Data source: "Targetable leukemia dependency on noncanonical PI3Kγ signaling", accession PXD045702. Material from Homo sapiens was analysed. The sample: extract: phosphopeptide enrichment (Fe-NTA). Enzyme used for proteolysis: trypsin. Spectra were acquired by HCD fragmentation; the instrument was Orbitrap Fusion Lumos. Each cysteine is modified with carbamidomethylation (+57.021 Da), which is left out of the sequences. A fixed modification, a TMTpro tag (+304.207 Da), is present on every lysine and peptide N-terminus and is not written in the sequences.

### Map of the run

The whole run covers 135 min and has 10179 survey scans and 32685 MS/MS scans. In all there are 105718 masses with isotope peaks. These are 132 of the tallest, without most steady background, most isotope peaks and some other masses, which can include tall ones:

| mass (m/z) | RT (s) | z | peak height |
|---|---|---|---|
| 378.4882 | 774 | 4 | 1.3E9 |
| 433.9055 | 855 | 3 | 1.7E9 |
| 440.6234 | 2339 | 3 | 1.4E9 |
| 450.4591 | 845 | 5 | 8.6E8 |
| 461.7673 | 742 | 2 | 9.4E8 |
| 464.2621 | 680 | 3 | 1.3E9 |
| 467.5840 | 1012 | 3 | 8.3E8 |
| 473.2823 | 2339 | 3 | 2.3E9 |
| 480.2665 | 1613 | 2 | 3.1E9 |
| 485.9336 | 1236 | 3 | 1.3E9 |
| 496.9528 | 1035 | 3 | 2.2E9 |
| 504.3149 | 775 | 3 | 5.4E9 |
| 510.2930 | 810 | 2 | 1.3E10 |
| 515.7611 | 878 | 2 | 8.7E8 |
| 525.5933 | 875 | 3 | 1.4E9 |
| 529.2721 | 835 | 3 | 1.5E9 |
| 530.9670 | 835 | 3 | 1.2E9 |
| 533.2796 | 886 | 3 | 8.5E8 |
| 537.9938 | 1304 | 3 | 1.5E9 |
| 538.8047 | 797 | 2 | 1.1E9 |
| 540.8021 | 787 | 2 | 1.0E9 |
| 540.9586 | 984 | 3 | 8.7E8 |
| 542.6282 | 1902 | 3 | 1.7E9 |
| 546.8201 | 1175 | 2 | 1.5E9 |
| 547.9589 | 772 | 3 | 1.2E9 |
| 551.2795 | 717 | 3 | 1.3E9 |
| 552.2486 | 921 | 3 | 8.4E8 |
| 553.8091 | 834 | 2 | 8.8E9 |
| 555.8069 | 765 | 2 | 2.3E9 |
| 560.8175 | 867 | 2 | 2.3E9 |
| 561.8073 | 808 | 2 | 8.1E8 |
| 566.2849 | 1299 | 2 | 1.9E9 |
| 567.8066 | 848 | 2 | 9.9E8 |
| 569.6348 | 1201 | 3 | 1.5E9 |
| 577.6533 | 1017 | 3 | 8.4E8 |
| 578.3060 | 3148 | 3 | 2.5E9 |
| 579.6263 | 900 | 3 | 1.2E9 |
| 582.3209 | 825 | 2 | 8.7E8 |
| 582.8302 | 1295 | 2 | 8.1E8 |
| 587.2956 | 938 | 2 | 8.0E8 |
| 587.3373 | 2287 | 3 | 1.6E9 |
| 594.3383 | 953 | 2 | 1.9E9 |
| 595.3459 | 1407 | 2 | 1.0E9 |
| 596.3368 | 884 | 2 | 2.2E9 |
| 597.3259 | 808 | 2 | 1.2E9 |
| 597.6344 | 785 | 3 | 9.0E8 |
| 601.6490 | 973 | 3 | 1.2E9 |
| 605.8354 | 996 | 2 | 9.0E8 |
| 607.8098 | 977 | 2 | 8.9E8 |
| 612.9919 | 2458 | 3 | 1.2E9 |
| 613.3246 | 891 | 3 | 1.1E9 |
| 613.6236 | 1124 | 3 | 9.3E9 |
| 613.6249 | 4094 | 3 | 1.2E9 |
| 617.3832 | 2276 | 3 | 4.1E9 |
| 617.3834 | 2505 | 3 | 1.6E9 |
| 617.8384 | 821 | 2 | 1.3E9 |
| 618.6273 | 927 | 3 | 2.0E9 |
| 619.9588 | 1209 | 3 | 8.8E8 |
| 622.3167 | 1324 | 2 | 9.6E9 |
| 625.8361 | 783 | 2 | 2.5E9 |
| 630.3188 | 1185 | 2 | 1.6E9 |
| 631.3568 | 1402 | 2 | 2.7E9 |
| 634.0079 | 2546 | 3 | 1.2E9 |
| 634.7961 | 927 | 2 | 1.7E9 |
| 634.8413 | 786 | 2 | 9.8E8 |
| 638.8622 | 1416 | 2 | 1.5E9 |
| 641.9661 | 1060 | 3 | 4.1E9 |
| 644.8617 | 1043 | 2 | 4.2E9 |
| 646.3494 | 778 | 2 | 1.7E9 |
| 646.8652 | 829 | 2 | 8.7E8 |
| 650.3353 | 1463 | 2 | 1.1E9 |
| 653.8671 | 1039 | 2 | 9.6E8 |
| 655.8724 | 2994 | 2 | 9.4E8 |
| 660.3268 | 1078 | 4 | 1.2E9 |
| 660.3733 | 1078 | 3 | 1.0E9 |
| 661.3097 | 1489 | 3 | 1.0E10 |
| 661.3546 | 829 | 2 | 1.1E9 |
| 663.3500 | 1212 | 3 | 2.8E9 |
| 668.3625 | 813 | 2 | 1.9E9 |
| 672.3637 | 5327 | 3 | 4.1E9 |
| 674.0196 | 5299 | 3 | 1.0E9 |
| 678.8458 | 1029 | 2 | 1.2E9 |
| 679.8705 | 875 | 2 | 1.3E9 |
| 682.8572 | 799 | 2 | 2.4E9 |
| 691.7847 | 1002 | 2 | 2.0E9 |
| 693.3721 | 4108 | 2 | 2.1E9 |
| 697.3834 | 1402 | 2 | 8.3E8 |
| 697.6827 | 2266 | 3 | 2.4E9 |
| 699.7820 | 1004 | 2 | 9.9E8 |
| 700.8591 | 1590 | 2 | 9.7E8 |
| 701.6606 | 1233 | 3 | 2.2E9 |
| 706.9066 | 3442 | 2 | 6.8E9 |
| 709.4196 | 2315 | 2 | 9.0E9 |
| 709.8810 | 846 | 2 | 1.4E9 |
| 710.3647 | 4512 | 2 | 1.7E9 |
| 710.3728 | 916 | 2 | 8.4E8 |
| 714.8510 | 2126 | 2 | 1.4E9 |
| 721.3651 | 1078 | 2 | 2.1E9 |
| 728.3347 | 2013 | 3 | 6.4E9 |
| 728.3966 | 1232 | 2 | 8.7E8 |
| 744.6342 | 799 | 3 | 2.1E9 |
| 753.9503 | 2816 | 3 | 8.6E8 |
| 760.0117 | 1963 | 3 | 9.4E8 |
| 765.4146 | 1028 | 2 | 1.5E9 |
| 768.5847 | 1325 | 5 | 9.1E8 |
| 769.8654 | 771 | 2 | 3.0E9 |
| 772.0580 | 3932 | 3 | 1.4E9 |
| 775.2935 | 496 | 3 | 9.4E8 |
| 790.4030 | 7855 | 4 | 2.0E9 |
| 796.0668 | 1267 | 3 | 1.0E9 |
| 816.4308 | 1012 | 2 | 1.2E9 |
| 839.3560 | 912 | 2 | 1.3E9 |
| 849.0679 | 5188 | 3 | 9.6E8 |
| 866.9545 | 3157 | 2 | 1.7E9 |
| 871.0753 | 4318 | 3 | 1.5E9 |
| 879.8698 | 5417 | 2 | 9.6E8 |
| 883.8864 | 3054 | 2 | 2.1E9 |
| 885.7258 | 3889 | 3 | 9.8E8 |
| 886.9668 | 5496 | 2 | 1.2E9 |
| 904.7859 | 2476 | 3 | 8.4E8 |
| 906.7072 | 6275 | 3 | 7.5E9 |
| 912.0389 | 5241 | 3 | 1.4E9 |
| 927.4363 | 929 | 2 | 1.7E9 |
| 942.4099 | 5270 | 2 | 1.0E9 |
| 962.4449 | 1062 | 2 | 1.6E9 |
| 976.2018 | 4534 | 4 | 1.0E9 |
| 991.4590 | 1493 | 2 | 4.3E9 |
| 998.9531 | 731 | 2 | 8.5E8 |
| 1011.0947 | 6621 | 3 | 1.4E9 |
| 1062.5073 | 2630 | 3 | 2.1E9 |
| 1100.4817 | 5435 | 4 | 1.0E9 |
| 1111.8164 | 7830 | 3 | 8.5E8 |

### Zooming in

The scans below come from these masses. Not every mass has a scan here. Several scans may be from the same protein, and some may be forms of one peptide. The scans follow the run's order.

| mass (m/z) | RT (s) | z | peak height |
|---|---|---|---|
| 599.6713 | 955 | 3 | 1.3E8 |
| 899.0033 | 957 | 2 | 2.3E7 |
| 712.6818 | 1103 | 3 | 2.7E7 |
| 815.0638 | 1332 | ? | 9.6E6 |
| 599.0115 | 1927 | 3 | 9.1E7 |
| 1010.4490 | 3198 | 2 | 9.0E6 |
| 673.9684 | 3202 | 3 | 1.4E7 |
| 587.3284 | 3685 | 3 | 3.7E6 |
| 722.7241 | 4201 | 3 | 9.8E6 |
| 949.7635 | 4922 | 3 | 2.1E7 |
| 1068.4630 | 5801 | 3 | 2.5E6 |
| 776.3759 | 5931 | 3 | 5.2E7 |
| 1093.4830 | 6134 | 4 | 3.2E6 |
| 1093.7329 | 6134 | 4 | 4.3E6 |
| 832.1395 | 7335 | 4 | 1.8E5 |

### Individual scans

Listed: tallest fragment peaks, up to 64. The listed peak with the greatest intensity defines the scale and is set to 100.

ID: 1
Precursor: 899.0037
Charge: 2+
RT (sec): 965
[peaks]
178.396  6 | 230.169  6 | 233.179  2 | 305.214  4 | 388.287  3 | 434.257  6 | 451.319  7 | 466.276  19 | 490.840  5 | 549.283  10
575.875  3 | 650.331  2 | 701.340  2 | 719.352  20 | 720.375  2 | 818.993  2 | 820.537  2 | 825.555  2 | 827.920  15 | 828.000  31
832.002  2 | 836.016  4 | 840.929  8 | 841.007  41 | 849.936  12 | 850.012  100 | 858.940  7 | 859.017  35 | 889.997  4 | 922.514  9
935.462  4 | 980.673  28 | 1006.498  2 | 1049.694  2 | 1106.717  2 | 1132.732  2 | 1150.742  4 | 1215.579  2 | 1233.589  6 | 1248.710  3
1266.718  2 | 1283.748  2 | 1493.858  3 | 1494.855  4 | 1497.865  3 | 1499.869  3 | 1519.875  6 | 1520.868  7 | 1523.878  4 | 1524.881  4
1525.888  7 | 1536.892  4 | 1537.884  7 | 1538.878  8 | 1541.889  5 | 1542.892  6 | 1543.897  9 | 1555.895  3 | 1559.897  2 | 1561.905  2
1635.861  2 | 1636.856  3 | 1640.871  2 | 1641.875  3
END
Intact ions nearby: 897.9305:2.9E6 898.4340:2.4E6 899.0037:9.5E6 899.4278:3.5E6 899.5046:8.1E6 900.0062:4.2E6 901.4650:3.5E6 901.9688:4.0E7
Plausible peptides: {"EDTS(ph)PKK": 0.98}
Fragment annotation: 305.214 tag ion | 434.257 b(1)+ | 451.319 y(1)+ | 549.283 b(2)+ | 575.875 y(5)-H3PO4++ | 650.331 b(3)+ | 719.352 b(4)-H3PO4+ | 850.012 parent-H3PO4++ | 889.997 parent-H2O++ | 980.673 y(3)+ | 1049.694 y(4)-H3PO4+ | 1150.742 y(5)-H3PO4+ | 1248.710 y(5)+

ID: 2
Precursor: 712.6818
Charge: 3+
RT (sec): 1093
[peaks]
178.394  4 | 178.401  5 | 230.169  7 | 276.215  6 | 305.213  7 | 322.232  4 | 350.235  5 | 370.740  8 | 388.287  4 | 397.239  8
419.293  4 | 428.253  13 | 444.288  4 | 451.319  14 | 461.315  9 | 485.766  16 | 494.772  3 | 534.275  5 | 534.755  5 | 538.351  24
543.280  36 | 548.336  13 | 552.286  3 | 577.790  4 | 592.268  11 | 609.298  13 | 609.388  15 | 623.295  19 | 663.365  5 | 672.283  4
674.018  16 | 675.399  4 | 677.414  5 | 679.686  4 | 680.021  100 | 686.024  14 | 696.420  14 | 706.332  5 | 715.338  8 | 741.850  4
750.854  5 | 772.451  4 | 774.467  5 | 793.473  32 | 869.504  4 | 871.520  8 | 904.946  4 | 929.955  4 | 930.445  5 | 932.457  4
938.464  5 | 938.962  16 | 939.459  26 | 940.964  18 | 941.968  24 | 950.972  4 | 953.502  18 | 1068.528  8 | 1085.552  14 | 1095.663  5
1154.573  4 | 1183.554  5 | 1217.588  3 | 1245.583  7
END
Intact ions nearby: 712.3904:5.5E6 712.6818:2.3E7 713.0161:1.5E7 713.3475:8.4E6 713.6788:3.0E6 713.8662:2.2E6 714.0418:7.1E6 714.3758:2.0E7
Plausible peptides: {"RPIS(ph)DDDCPSASK": 0.99}
Fragment annotation: 305.213 tag ion | 370.740 b(4)-H3PO4++ | 397.239 y(5)++ | 428.253 b(5)-H3PO4++ | 451.319 y(1)+ | 461.315 b(1)+ | 485.766 b(6)-H3PO4++ | 534.755 b(6)++ | 538.351 y(2)+ | 543.280 b(7)-H3PO4++ | 592.268 b(7)++ | 609.388 y(3)+ | 623.295 b(8)-H3PO4++ | 672.283 b(8)++ | 680.021 parent-H3PO4+++ | 696.420 y(4)+ | 715.338 b(10)-H3PO4++ | 750.854 b(11)-H3PO4++ | 793.473 y(5)+ | 953.502 y(6)+ | 1068.528 y(7)+ | 1085.552 b(7)-H3PO4+ | 1245.583 b(8)-H3PO4+

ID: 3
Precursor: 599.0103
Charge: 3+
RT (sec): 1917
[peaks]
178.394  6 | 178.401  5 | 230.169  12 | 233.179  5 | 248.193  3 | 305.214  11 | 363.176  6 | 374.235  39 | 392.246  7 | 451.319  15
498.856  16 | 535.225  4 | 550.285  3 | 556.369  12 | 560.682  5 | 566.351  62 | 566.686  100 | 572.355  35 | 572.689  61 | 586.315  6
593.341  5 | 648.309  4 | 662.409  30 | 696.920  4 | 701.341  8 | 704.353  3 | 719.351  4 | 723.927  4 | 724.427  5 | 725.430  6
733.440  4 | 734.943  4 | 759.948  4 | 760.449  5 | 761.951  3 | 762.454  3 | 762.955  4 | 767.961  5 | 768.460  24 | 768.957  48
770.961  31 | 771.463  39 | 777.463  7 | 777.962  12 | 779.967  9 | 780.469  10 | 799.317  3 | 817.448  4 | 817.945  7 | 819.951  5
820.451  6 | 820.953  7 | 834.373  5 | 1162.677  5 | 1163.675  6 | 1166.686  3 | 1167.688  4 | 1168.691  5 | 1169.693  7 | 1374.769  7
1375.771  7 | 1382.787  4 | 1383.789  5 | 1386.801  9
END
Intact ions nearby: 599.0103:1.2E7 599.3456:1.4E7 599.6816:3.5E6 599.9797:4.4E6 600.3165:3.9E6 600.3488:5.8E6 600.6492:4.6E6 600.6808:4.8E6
Plausible peptides: {"S(ph)PDDLKK": 0.98}
Fragment annotation: 305.214 tag ion | 451.319 y(1)+ | 498.856 y(3)++ | 556.369 y(4)++ | 566.351 parent-H3PO4+++ | 566.686 parent-H3PO4+++ iso1 | 586.315 b(3)-H3PO4+ | 662.409 y(6)++ | 701.341 b(4)-H3PO4+ | 799.317 b(4)+

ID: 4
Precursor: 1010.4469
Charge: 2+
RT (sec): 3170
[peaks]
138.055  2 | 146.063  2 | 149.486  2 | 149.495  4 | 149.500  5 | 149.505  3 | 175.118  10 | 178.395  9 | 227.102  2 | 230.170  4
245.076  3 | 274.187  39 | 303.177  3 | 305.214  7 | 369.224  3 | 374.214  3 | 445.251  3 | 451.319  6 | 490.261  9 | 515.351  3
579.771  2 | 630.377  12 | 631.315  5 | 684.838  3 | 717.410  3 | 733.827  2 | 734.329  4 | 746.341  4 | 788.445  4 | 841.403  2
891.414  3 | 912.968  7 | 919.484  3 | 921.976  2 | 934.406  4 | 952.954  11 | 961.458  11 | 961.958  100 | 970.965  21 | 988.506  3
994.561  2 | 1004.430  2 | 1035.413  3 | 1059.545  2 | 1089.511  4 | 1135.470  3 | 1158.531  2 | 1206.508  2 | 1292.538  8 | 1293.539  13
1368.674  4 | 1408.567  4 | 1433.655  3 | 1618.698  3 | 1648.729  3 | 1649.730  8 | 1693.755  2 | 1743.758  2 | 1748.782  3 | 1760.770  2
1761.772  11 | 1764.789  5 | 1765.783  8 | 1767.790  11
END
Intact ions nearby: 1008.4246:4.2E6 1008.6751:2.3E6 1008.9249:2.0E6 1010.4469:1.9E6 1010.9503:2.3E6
Plausible peptides: {"PLDSAMS(ph)AEEDTDVR": 0.99}
Fragment annotation: 175.118 y(1)+ | 274.187 y(2)+ | 305.214 tag ion | 490.261 y(4)+ | 515.351 b(2)+ | 630.377 b(3)+ | 717.410 b(4)+ | 734.329 y(6)+ | 788.445 b(5)+ | 919.484 b(6)+ | 934.406 y(8)+ | 961.458 parent-H3PO4++ | 988.506 b(7)-H3PO4+ | 1059.545 b(8)-H3PO4+ | 1292.538 y(12)-H3PO4+ | 1648.729 b(13)-H3PO4+

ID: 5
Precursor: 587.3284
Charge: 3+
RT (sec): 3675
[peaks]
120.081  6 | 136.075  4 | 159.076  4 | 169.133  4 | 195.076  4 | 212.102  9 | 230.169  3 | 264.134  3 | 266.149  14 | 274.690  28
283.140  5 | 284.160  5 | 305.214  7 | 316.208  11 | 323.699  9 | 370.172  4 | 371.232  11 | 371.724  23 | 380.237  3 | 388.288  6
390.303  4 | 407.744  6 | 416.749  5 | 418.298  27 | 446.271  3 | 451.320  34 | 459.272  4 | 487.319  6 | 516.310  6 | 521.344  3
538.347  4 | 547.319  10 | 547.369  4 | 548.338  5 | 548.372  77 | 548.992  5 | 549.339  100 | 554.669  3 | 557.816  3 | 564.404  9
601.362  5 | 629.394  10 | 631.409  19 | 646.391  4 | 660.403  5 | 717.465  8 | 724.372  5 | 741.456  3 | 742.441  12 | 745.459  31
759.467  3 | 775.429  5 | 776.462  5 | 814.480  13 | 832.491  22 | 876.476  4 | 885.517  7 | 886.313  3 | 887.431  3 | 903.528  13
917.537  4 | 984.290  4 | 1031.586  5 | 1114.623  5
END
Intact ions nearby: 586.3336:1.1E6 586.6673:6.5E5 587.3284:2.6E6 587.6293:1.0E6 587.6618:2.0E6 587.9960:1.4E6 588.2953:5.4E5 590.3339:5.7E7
Plausible peptides: {"LMPVSAQT(ph)PK": 0.99}
Fragment annotation: 159.076 SA internal | 266.149 PVS-H2O internal | 274.690 y(2)++ | 284.160 PVS internal | 305.214 tag ion | 316.208 y(3)-H3PO4++ | 380.237 y(4)-H3PO4++ | 390.303 a(1)+ | 418.298 b(1)+ | 451.320 y(1)+ | 459.272 y(6)-H3PO4++ | 521.344 a(2)+ | 548.372 y(2)+ | 549.339 b(2)+ | 554.669 parent-H3PO4+++ | 631.409 y(3)-H3PO4+ | 646.391 b(3)+ | 717.465 a(4)+ | 745.459 b(4)+ | 759.467 y(4)-H3PO4+ | 814.480 b(5)-H2O+ | 832.491 b(5)+ | 885.517 b(6)-H2O+ | 903.528 b(6)+ | 917.537 y(6)-H3PO4+ | 1031.586 b(7)+ | 1114.623 b(8)-H3PO4+

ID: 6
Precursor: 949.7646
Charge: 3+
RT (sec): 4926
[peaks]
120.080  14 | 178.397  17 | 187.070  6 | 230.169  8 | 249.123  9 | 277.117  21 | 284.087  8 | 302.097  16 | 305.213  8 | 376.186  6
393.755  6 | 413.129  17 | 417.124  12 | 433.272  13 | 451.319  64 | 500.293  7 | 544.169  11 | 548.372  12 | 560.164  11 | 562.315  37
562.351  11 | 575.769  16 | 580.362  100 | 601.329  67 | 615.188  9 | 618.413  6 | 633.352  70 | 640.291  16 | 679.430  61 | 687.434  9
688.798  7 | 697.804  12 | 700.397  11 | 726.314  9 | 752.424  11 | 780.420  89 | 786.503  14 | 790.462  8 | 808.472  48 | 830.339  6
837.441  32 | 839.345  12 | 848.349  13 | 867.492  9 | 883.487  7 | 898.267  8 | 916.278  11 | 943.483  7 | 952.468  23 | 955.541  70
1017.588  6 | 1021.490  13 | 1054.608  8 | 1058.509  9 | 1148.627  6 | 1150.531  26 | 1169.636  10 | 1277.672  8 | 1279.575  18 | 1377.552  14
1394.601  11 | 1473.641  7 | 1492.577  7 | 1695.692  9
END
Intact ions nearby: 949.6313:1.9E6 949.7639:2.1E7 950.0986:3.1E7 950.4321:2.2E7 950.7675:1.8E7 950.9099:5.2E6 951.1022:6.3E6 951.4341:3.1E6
Plausible peptides: {"GAEAFGDS(ph)EEDGEDVFEVEK": 0.99}
Fragment annotation: 120.080 immonium F | 187.070 GE internal | 249.123 FE-CO internal | 277.117 FE internal | 284.087 EDG-H2O internal | 302.097 EDG internal | 305.213 tag ion | 376.186 VFE internal | 417.124 DGED internal | 433.272 b(2)+ | 451.319 y(1)+ | 562.315 b(3)+ | 562.351 y(2)-H2O+ | 580.362 y(2)+ | 633.352 b(4)+ | 679.430 y(3)+ | 752.424 a(5)+ | 780.420 b(5)+ | 790.462 y(4)-H2O+ | 808.472 y(4)+ | 837.441 b(6)+ | 952.468 b(7)+ | 955.541 y(5)+ | 1021.490 b(8)-H3PO4+ | 1054.608 y(6)+ | 1150.531 b(9)-H3PO4+ | 1169.636 y(7)+ | 1279.575 b(10)-H3PO4+ | 1377.552 b(10)+ | 1394.601 b(11)-H3PO4+ | 1492.577 b(11)+ | 1695.692 b(14)-H3PO4+

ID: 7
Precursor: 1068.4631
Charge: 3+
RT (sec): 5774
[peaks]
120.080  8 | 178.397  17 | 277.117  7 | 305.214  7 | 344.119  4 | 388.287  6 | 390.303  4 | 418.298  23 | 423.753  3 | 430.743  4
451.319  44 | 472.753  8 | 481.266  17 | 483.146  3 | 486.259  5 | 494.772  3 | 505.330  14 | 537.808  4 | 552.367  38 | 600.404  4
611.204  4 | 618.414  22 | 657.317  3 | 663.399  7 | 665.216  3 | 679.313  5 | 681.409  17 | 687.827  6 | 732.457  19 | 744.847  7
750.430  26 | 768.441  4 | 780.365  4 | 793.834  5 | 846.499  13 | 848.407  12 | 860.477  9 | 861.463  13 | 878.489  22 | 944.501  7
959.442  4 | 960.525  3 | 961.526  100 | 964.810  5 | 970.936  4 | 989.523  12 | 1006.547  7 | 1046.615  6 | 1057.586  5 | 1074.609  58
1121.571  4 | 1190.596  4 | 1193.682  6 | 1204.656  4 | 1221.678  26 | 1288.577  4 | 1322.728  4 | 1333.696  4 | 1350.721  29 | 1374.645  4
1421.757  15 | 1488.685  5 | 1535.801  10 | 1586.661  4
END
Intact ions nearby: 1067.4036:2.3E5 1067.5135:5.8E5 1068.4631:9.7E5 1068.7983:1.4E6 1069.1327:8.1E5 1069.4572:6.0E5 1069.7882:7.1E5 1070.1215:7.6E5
Plausible peptides: {"LSLNNDIFEANS(ph)DS(ph)DQQS(ph)ETK": 0.95}
Fragment annotation: 120.080 immonium F | 277.117 FE internal | 305.214 tag ion | 344.119 NND internal | 390.303 a(1)+ | 418.298 b(1)+ | 451.319 y(1)+ | 505.330 b(2)+ | 552.367 y(2)+ | 600.404 b(3)-H2O+ | 618.414 b(3)+ | 663.399 y(3)-H2O+ | 681.409 y(3)+ | 732.457 b(4)+ | 750.430 y(4)-H3PO4+ | 846.499 b(5)+ | 848.407 y(4)+ | 878.489 y(5)-H3PO4+ | 944.501 b(6)-NH3+ | 959.442 y(5)-NH3+ | 961.526 b(6)+ | 1006.547 y(6)-H3PO4+ | 1046.615 a(7)+ | 1057.586 b(7)-NH3+ | 1074.609 b(7)+ | 1121.571 y(7)-H3PO4+ | 1193.682 a(8)+ | 1204.656 b(8)-NH3+ | 1221.678 b(8)+ | 1288.577 y(8)-H3PO4+ | 1322.728 a(9)+ | 1333.696 b(9)-NH3+ | 1350.721 b(9)+ | 1421.757 b(10)+ | 1535.801 b(11)+

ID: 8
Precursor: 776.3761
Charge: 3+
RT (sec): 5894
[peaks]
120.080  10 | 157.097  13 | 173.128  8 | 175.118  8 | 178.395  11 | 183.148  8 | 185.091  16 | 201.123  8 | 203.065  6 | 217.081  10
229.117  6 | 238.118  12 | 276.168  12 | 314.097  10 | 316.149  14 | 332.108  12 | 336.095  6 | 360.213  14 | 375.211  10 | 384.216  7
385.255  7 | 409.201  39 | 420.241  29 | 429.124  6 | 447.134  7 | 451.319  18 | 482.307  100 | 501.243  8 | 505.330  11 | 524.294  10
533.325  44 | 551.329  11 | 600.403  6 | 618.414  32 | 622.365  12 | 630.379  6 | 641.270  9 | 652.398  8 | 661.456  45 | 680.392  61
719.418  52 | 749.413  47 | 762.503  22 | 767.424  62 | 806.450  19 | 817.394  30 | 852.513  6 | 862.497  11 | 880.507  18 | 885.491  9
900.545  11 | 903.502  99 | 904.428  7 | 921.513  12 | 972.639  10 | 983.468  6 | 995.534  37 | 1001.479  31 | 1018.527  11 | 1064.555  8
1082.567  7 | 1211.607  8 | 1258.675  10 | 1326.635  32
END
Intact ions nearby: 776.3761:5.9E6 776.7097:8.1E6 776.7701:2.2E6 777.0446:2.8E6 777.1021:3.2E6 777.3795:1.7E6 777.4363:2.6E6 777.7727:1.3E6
Plausible peptides: {"DLFSLDSEDPSPAS(ph)PPLR": 0.99}
Fragment annotation: 120.080 immonium F | 157.097 PS-CO internal | 173.128 SL-CO internal | 175.118 y(1)+ | 185.091 PS internal | 201.123 SL internal | 203.065 DS internal | 217.081 SE internal | 229.117 LD internal | 276.168 y(5)-H3PO4++ | 314.097 DSE-H2O internal | 316.149 y(5)-H2O++ | 332.108 DSE internal | 336.095 PAS(ph) internal | 360.213 y(7)-H3PO4++ | 385.255 y(3)+ | 409.201 y(7)++ | 420.241 b(1)+ | 447.134 DSED internal | 482.307 y(4)+ | 501.243 y(9)++ | 505.330 a(2)+ | 533.325 b(2)+ | 551.329 y(5)-H3PO4+ | 622.365 y(6)-H3PO4+ | 652.398 a(3)+ | 680.392 b(3)+ | 719.418 y(7)-H3PO4+ | 749.413 b(4)-H2O+ | 767.424 b(4)+ | 806.450 y(8)-H3PO4+ | 817.394 y(7)+ | 852.513 a(5)+ | 862.497 b(5)-H2O+ | 880.507 b(5)+ | 903.502 y(9)-H3PO4+ | 904.428 y(8)+ | 983.468 y(9)-H2O+ | 995.534 b(6)+ | 1001.479 y(9)+ | 1018.527 y(10)-H3PO4+ | 1064.555 b(7)-H2O+ | 1082.567 b(7)+ | 1211.607 b(8)+ | 1326.635 b(9)+

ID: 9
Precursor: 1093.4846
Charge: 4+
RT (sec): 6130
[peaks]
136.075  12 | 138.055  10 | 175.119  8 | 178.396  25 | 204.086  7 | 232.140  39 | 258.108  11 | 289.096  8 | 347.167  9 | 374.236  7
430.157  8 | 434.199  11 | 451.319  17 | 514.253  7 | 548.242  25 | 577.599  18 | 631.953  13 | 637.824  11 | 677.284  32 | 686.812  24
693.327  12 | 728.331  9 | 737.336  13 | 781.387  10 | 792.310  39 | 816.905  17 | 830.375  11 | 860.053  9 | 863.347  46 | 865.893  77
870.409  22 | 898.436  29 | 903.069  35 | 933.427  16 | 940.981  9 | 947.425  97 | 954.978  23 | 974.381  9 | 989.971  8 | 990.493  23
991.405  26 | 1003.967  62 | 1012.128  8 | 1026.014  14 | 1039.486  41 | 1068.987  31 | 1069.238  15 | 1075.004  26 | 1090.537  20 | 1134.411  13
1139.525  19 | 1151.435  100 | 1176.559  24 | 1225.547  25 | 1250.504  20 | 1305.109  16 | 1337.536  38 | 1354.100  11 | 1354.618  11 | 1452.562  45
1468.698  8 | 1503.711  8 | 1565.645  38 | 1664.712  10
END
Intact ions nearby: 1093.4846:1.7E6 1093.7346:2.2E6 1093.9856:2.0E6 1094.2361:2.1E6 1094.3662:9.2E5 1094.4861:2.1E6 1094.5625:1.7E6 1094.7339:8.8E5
Plausible peptides: {"RNT(ph)RDETDTWAYIAAEGDQEVLDSVCQADENSDGR": 0.80, "RNTRDET(ph)DTWAYIAAEGDQEVLDSVCQADENSDGR": 0.15}
These differ only in where the modification sits.
Fragment annotation, taking the likeliest candidate: 136.075 immonium Y | 175.119 y(1)+ | 232.140 y(2)+ | 258.108 QE internal | 289.096 CQ internal | 347.167 y(3)+ | 430.157 EGDQ internal | 434.199 y(4)+ | 514.253 b(5)++ | 548.242 y(5)+ | 577.599 b(11)+++ | 631.953 b(12)+++ | 637.824 b(8)-H3PO4++ | 677.284 y(6)+ | 686.812 b(8)++ | 693.327 b(14)+++ | 728.331 b(9)-H2O++ | 737.336 b(9)++ | 781.387 b(10)-H3PO4++ | 792.310 y(7)+ | 816.905 b(11)-H3PO4++ | 830.375 b(10)++ | 860.053 b(19)+++ | 863.347 y(8)+ | 865.893 b(11)++ | 898.436 b(12)-H3PO4++ | 903.069 b(20)+++ | 947.425 b(12)++ | 954.978 b(13)-H3PO4++ | 974.381 y(9)-NH3+ | 990.493 b(14)-H3PO4++ | 991.405 y(9)+ | 1003.967 b(13)++ | 1012.128 b(23)+++ | 1026.014 b(15)-H3PO4++ | 1039.486 b(14)++ | 1068.987 parent-H3PO4++++ | 1069.238 parent-H3PO4++++ iso1 | 1075.004 b(15)++ | 1090.537 b(16)-H3PO4++ | 1134.411 y(10)-NH3+ | 1139.525 b(16)++ | 1151.435 y(10)+ | 1176.559 b(18)-H3PO4++ | 1225.547 b(18)++ | 1250.504 y(11)+ | 1305.109 b(20)-H3PO4++ | 1337.536 y(12)+ | 1354.100 b(20)++ | 1452.562 y(13)+ | 1468.698 b(23)-H3PO4++ | 1565.645 y(14)+ | 1664.712 y(15)+

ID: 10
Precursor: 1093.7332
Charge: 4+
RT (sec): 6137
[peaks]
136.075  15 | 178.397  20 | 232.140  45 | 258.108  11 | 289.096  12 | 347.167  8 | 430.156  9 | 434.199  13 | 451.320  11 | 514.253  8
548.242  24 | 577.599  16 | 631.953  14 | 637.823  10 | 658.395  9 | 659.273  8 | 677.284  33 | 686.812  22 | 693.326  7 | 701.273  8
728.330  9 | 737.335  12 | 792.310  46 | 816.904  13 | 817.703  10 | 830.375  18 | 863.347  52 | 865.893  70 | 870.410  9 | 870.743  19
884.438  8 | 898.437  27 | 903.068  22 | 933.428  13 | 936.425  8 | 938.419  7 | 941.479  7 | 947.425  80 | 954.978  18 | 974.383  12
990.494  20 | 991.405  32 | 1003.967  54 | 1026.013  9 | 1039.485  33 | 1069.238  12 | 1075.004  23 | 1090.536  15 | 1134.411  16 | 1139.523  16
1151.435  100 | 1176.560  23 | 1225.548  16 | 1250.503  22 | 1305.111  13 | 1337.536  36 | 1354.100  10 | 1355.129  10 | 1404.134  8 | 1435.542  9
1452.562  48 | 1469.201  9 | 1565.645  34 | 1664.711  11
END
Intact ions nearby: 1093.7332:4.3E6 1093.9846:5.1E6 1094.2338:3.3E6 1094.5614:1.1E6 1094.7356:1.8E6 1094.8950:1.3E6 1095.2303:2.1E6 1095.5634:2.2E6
Plausible peptides: {"RNT(ph)RDETDTWAYIAAEGDQEVLDSVCQADENSDGR at M+1": 0.90, "RNTRDET(ph)DTWAYIAAEGDQEVLDSVCQADENSDGR at M+1": 0.05}
These differ only in where the modification sits.
Fragment annotation, taking the likeliest candidate: 136.075 immonium Y | 232.140 y(2)+ | 258.108 QE internal | 289.096 CQ internal | 347.167 y(3)+ | 430.156 EGDQ internal | 434.199 y(4)+ | 514.253 b(5)++ | 548.242 y(5)+ | 577.599 b(11)+++ | 631.953 b(12)+++ | 637.823 b(8)-H3PO4++ | 658.395 b(3)-H3PO4+ | 659.273 y(6)-H2O+ | 677.284 y(6)+ | 686.812 b(8)++ | 693.326 b(14)+++ | 728.330 b(9)-H2O++ | 737.335 b(9)++ | 792.310 y(7)+ | 816.904 b(11)-H3PO4++ | 830.375 b(10)++ | 863.347 y(8)+ | 865.893 b(11)++ | 898.437 b(12)-H3PO4++ | 903.068 b(20)+++ | 938.419 b(12)-H2O++ | 947.425 b(12)++ | 954.978 b(13)-H3PO4++ | 974.383 y(9)-NH3+ | 990.494 b(14)-H3PO4++ | 991.405 y(9)+ | 1003.967 b(13)++ | 1026.013 b(15)-H3PO4++ | 1039.485 b(14)++ | 1075.004 b(15)++ | 1090.536 b(16)-H3PO4++ | 1134.411 y(10)-NH3+ | 1139.523 b(16)++ | 1151.435 y(10)+ | 1176.560 b(18)-H3PO4++ | 1225.548 b(18)++ | 1250.503 y(11)+ | 1305.111 b(20)-H3PO4++ | 1337.536 y(12)+ | 1354.100 b(20)++ | 1435.542 y(13)-NH3+ | 1452.562 y(13)+ | 1565.645 y(14)+ | 1664.711 y(15)+

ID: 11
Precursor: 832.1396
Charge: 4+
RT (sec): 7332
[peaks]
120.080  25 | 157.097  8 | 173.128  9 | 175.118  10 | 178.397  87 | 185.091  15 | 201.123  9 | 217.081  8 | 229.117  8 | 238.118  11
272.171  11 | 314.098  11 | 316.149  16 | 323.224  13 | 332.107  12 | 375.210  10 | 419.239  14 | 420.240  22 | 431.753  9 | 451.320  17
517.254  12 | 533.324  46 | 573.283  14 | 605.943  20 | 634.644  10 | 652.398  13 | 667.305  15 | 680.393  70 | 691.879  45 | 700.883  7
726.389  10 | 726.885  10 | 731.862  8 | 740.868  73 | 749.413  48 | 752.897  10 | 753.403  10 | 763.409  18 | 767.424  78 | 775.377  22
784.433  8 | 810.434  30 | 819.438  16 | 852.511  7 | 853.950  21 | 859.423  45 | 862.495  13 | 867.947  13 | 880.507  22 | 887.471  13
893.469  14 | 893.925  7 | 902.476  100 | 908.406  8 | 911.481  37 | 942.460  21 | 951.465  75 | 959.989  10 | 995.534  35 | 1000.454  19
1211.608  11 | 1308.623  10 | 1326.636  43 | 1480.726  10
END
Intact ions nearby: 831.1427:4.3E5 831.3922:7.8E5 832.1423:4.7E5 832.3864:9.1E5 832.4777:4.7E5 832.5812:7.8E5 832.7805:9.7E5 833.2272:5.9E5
Against scan 8, this peptide measures about 998.42 Da heavier. Shared peaks include scan 8's b(2)+, b(3)+, b(4)+, b(5)+, b(6)+, b(8)+, b(9)+ and y(1)+. Moved by the same mass, divided by the ion's charge: scan 8's y(4)+ to 1480.726 (y(13)+ here), y(7)++ to 908.406 (y(16)++ here), y(9)++ to 1000.454 (y(18)++ here).
Plausible peptides: {"DLFSLDSEDPSPAS(ph)PPLRSS(ph)GSSLFPR": 0.50, "DLFSLDSEDPSPAS(ph)PPLRS(ph)SGSSLFPR": 0.40}
These differ only in where the modification sits.
Fragment annotation, taking the likeliest candidate: 120.080 immonium F | 157.097 PS-CO internal | 173.128 SL-CO internal | 175.118 y(1)+ | 185.091 PS internal | 201.123 SL internal | 217.081 SE internal | 229.117 LD internal | 272.171 y(2)+ | 314.098 DSE-H2O internal | 316.149 SLD internal | 332.107 DSE internal | 419.239 y(3)+ | 420.240 b(1)+ | 533.324 b(2)+ | 605.943 y(16)+++ | 652.398 a(3)+ | 667.305 y(18)+++ | 680.393 b(3)+ | 691.879 y(13)-H3PO4++ | 731.862 y(13)-H2O++ | 740.868 y(13)++ | 749.413 b(4)-H2O+ | 763.409 y(7)+ | 767.424 b(4)+ | 775.377 y(14)-H3PO4++ | 852.511 a(5)+ | 859.423 y(16)-H3PO4++ | 862.495 b(5)-H2O+ | 880.507 b(5)+ | 908.406 y(16)++ | 951.465 y(18)-H3PO4++ | 995.534 b(6)+ | 1000.454 y(18)++ | 1211.608 b(8)+ | 1308.623 b(9)-H2O+ | 1326.636 b(9)+ | 1480.726 y(13)+

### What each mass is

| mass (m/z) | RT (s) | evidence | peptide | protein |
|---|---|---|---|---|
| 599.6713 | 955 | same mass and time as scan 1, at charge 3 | EDTS(ph)PKK | MPHOSPH8 |
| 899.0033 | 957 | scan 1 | EDTS(ph)PKK | MPHOSPH8 |
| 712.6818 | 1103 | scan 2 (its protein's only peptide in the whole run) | RPIS(ph)DDDCPSASK | UHRF2 (rests on one peptide) |
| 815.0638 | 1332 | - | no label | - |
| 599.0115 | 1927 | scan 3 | S(ph)PDDLKK | MPHOSPH8 |
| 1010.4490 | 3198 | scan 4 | PLDSAMS(ph)AEEDTDVR | MPHOSPH8 |
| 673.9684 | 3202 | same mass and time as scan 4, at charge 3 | PLDSAMS(ph)AEEDTDVR | MPHOSPH8 |
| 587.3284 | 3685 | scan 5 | LMPVSAQT(ph)PK | MPHOSPH8 |
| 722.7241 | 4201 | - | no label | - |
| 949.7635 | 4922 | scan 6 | GAEAFGDS(ph)EEDGEDVFEVEK | MPHOSPH8 |
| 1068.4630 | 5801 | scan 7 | LSLNNDIFEANS(ph)DS(ph)DQQS(ph)ETK | MPHOSPH8 |
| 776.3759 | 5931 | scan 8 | DLFSLDSEDPSPAS(ph)PPLR | PAGR1 |
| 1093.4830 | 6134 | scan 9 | RNT(ph)RDETDTWAYIAAEGDQEVLDSVCQADENSDGR (site uncertain) | MPHOSPH8 |
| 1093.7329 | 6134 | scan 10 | RNT(ph)RDETDTWAYIAAEGDQEVLDSVCQADENSDGR at M+1 (site uncertain) | MPHOSPH8 |
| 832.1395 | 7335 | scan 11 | DLFSLDSEDPSPAS(ph)PPLRSS(ph)GSSLFPR (site uncertain) | PAGR1 |

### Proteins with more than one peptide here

- Scans 1, 3, 4, 5, 6, 7, 9 and 10: 7 peptides of M-phase phosphoprotein 8 (MPHOSPH8, Q99549). These scans cover residues 44-63, 125-152, 164-170, 313-327, 378-387 and 494-528 of its 860 residues.
- Scans 8 and 11: 2 peptides of PAXIP1-associated glutamate-rich protein 1 (PAGR1, Q9BTK6). These scans cover residues 224-250 of its 254 residues.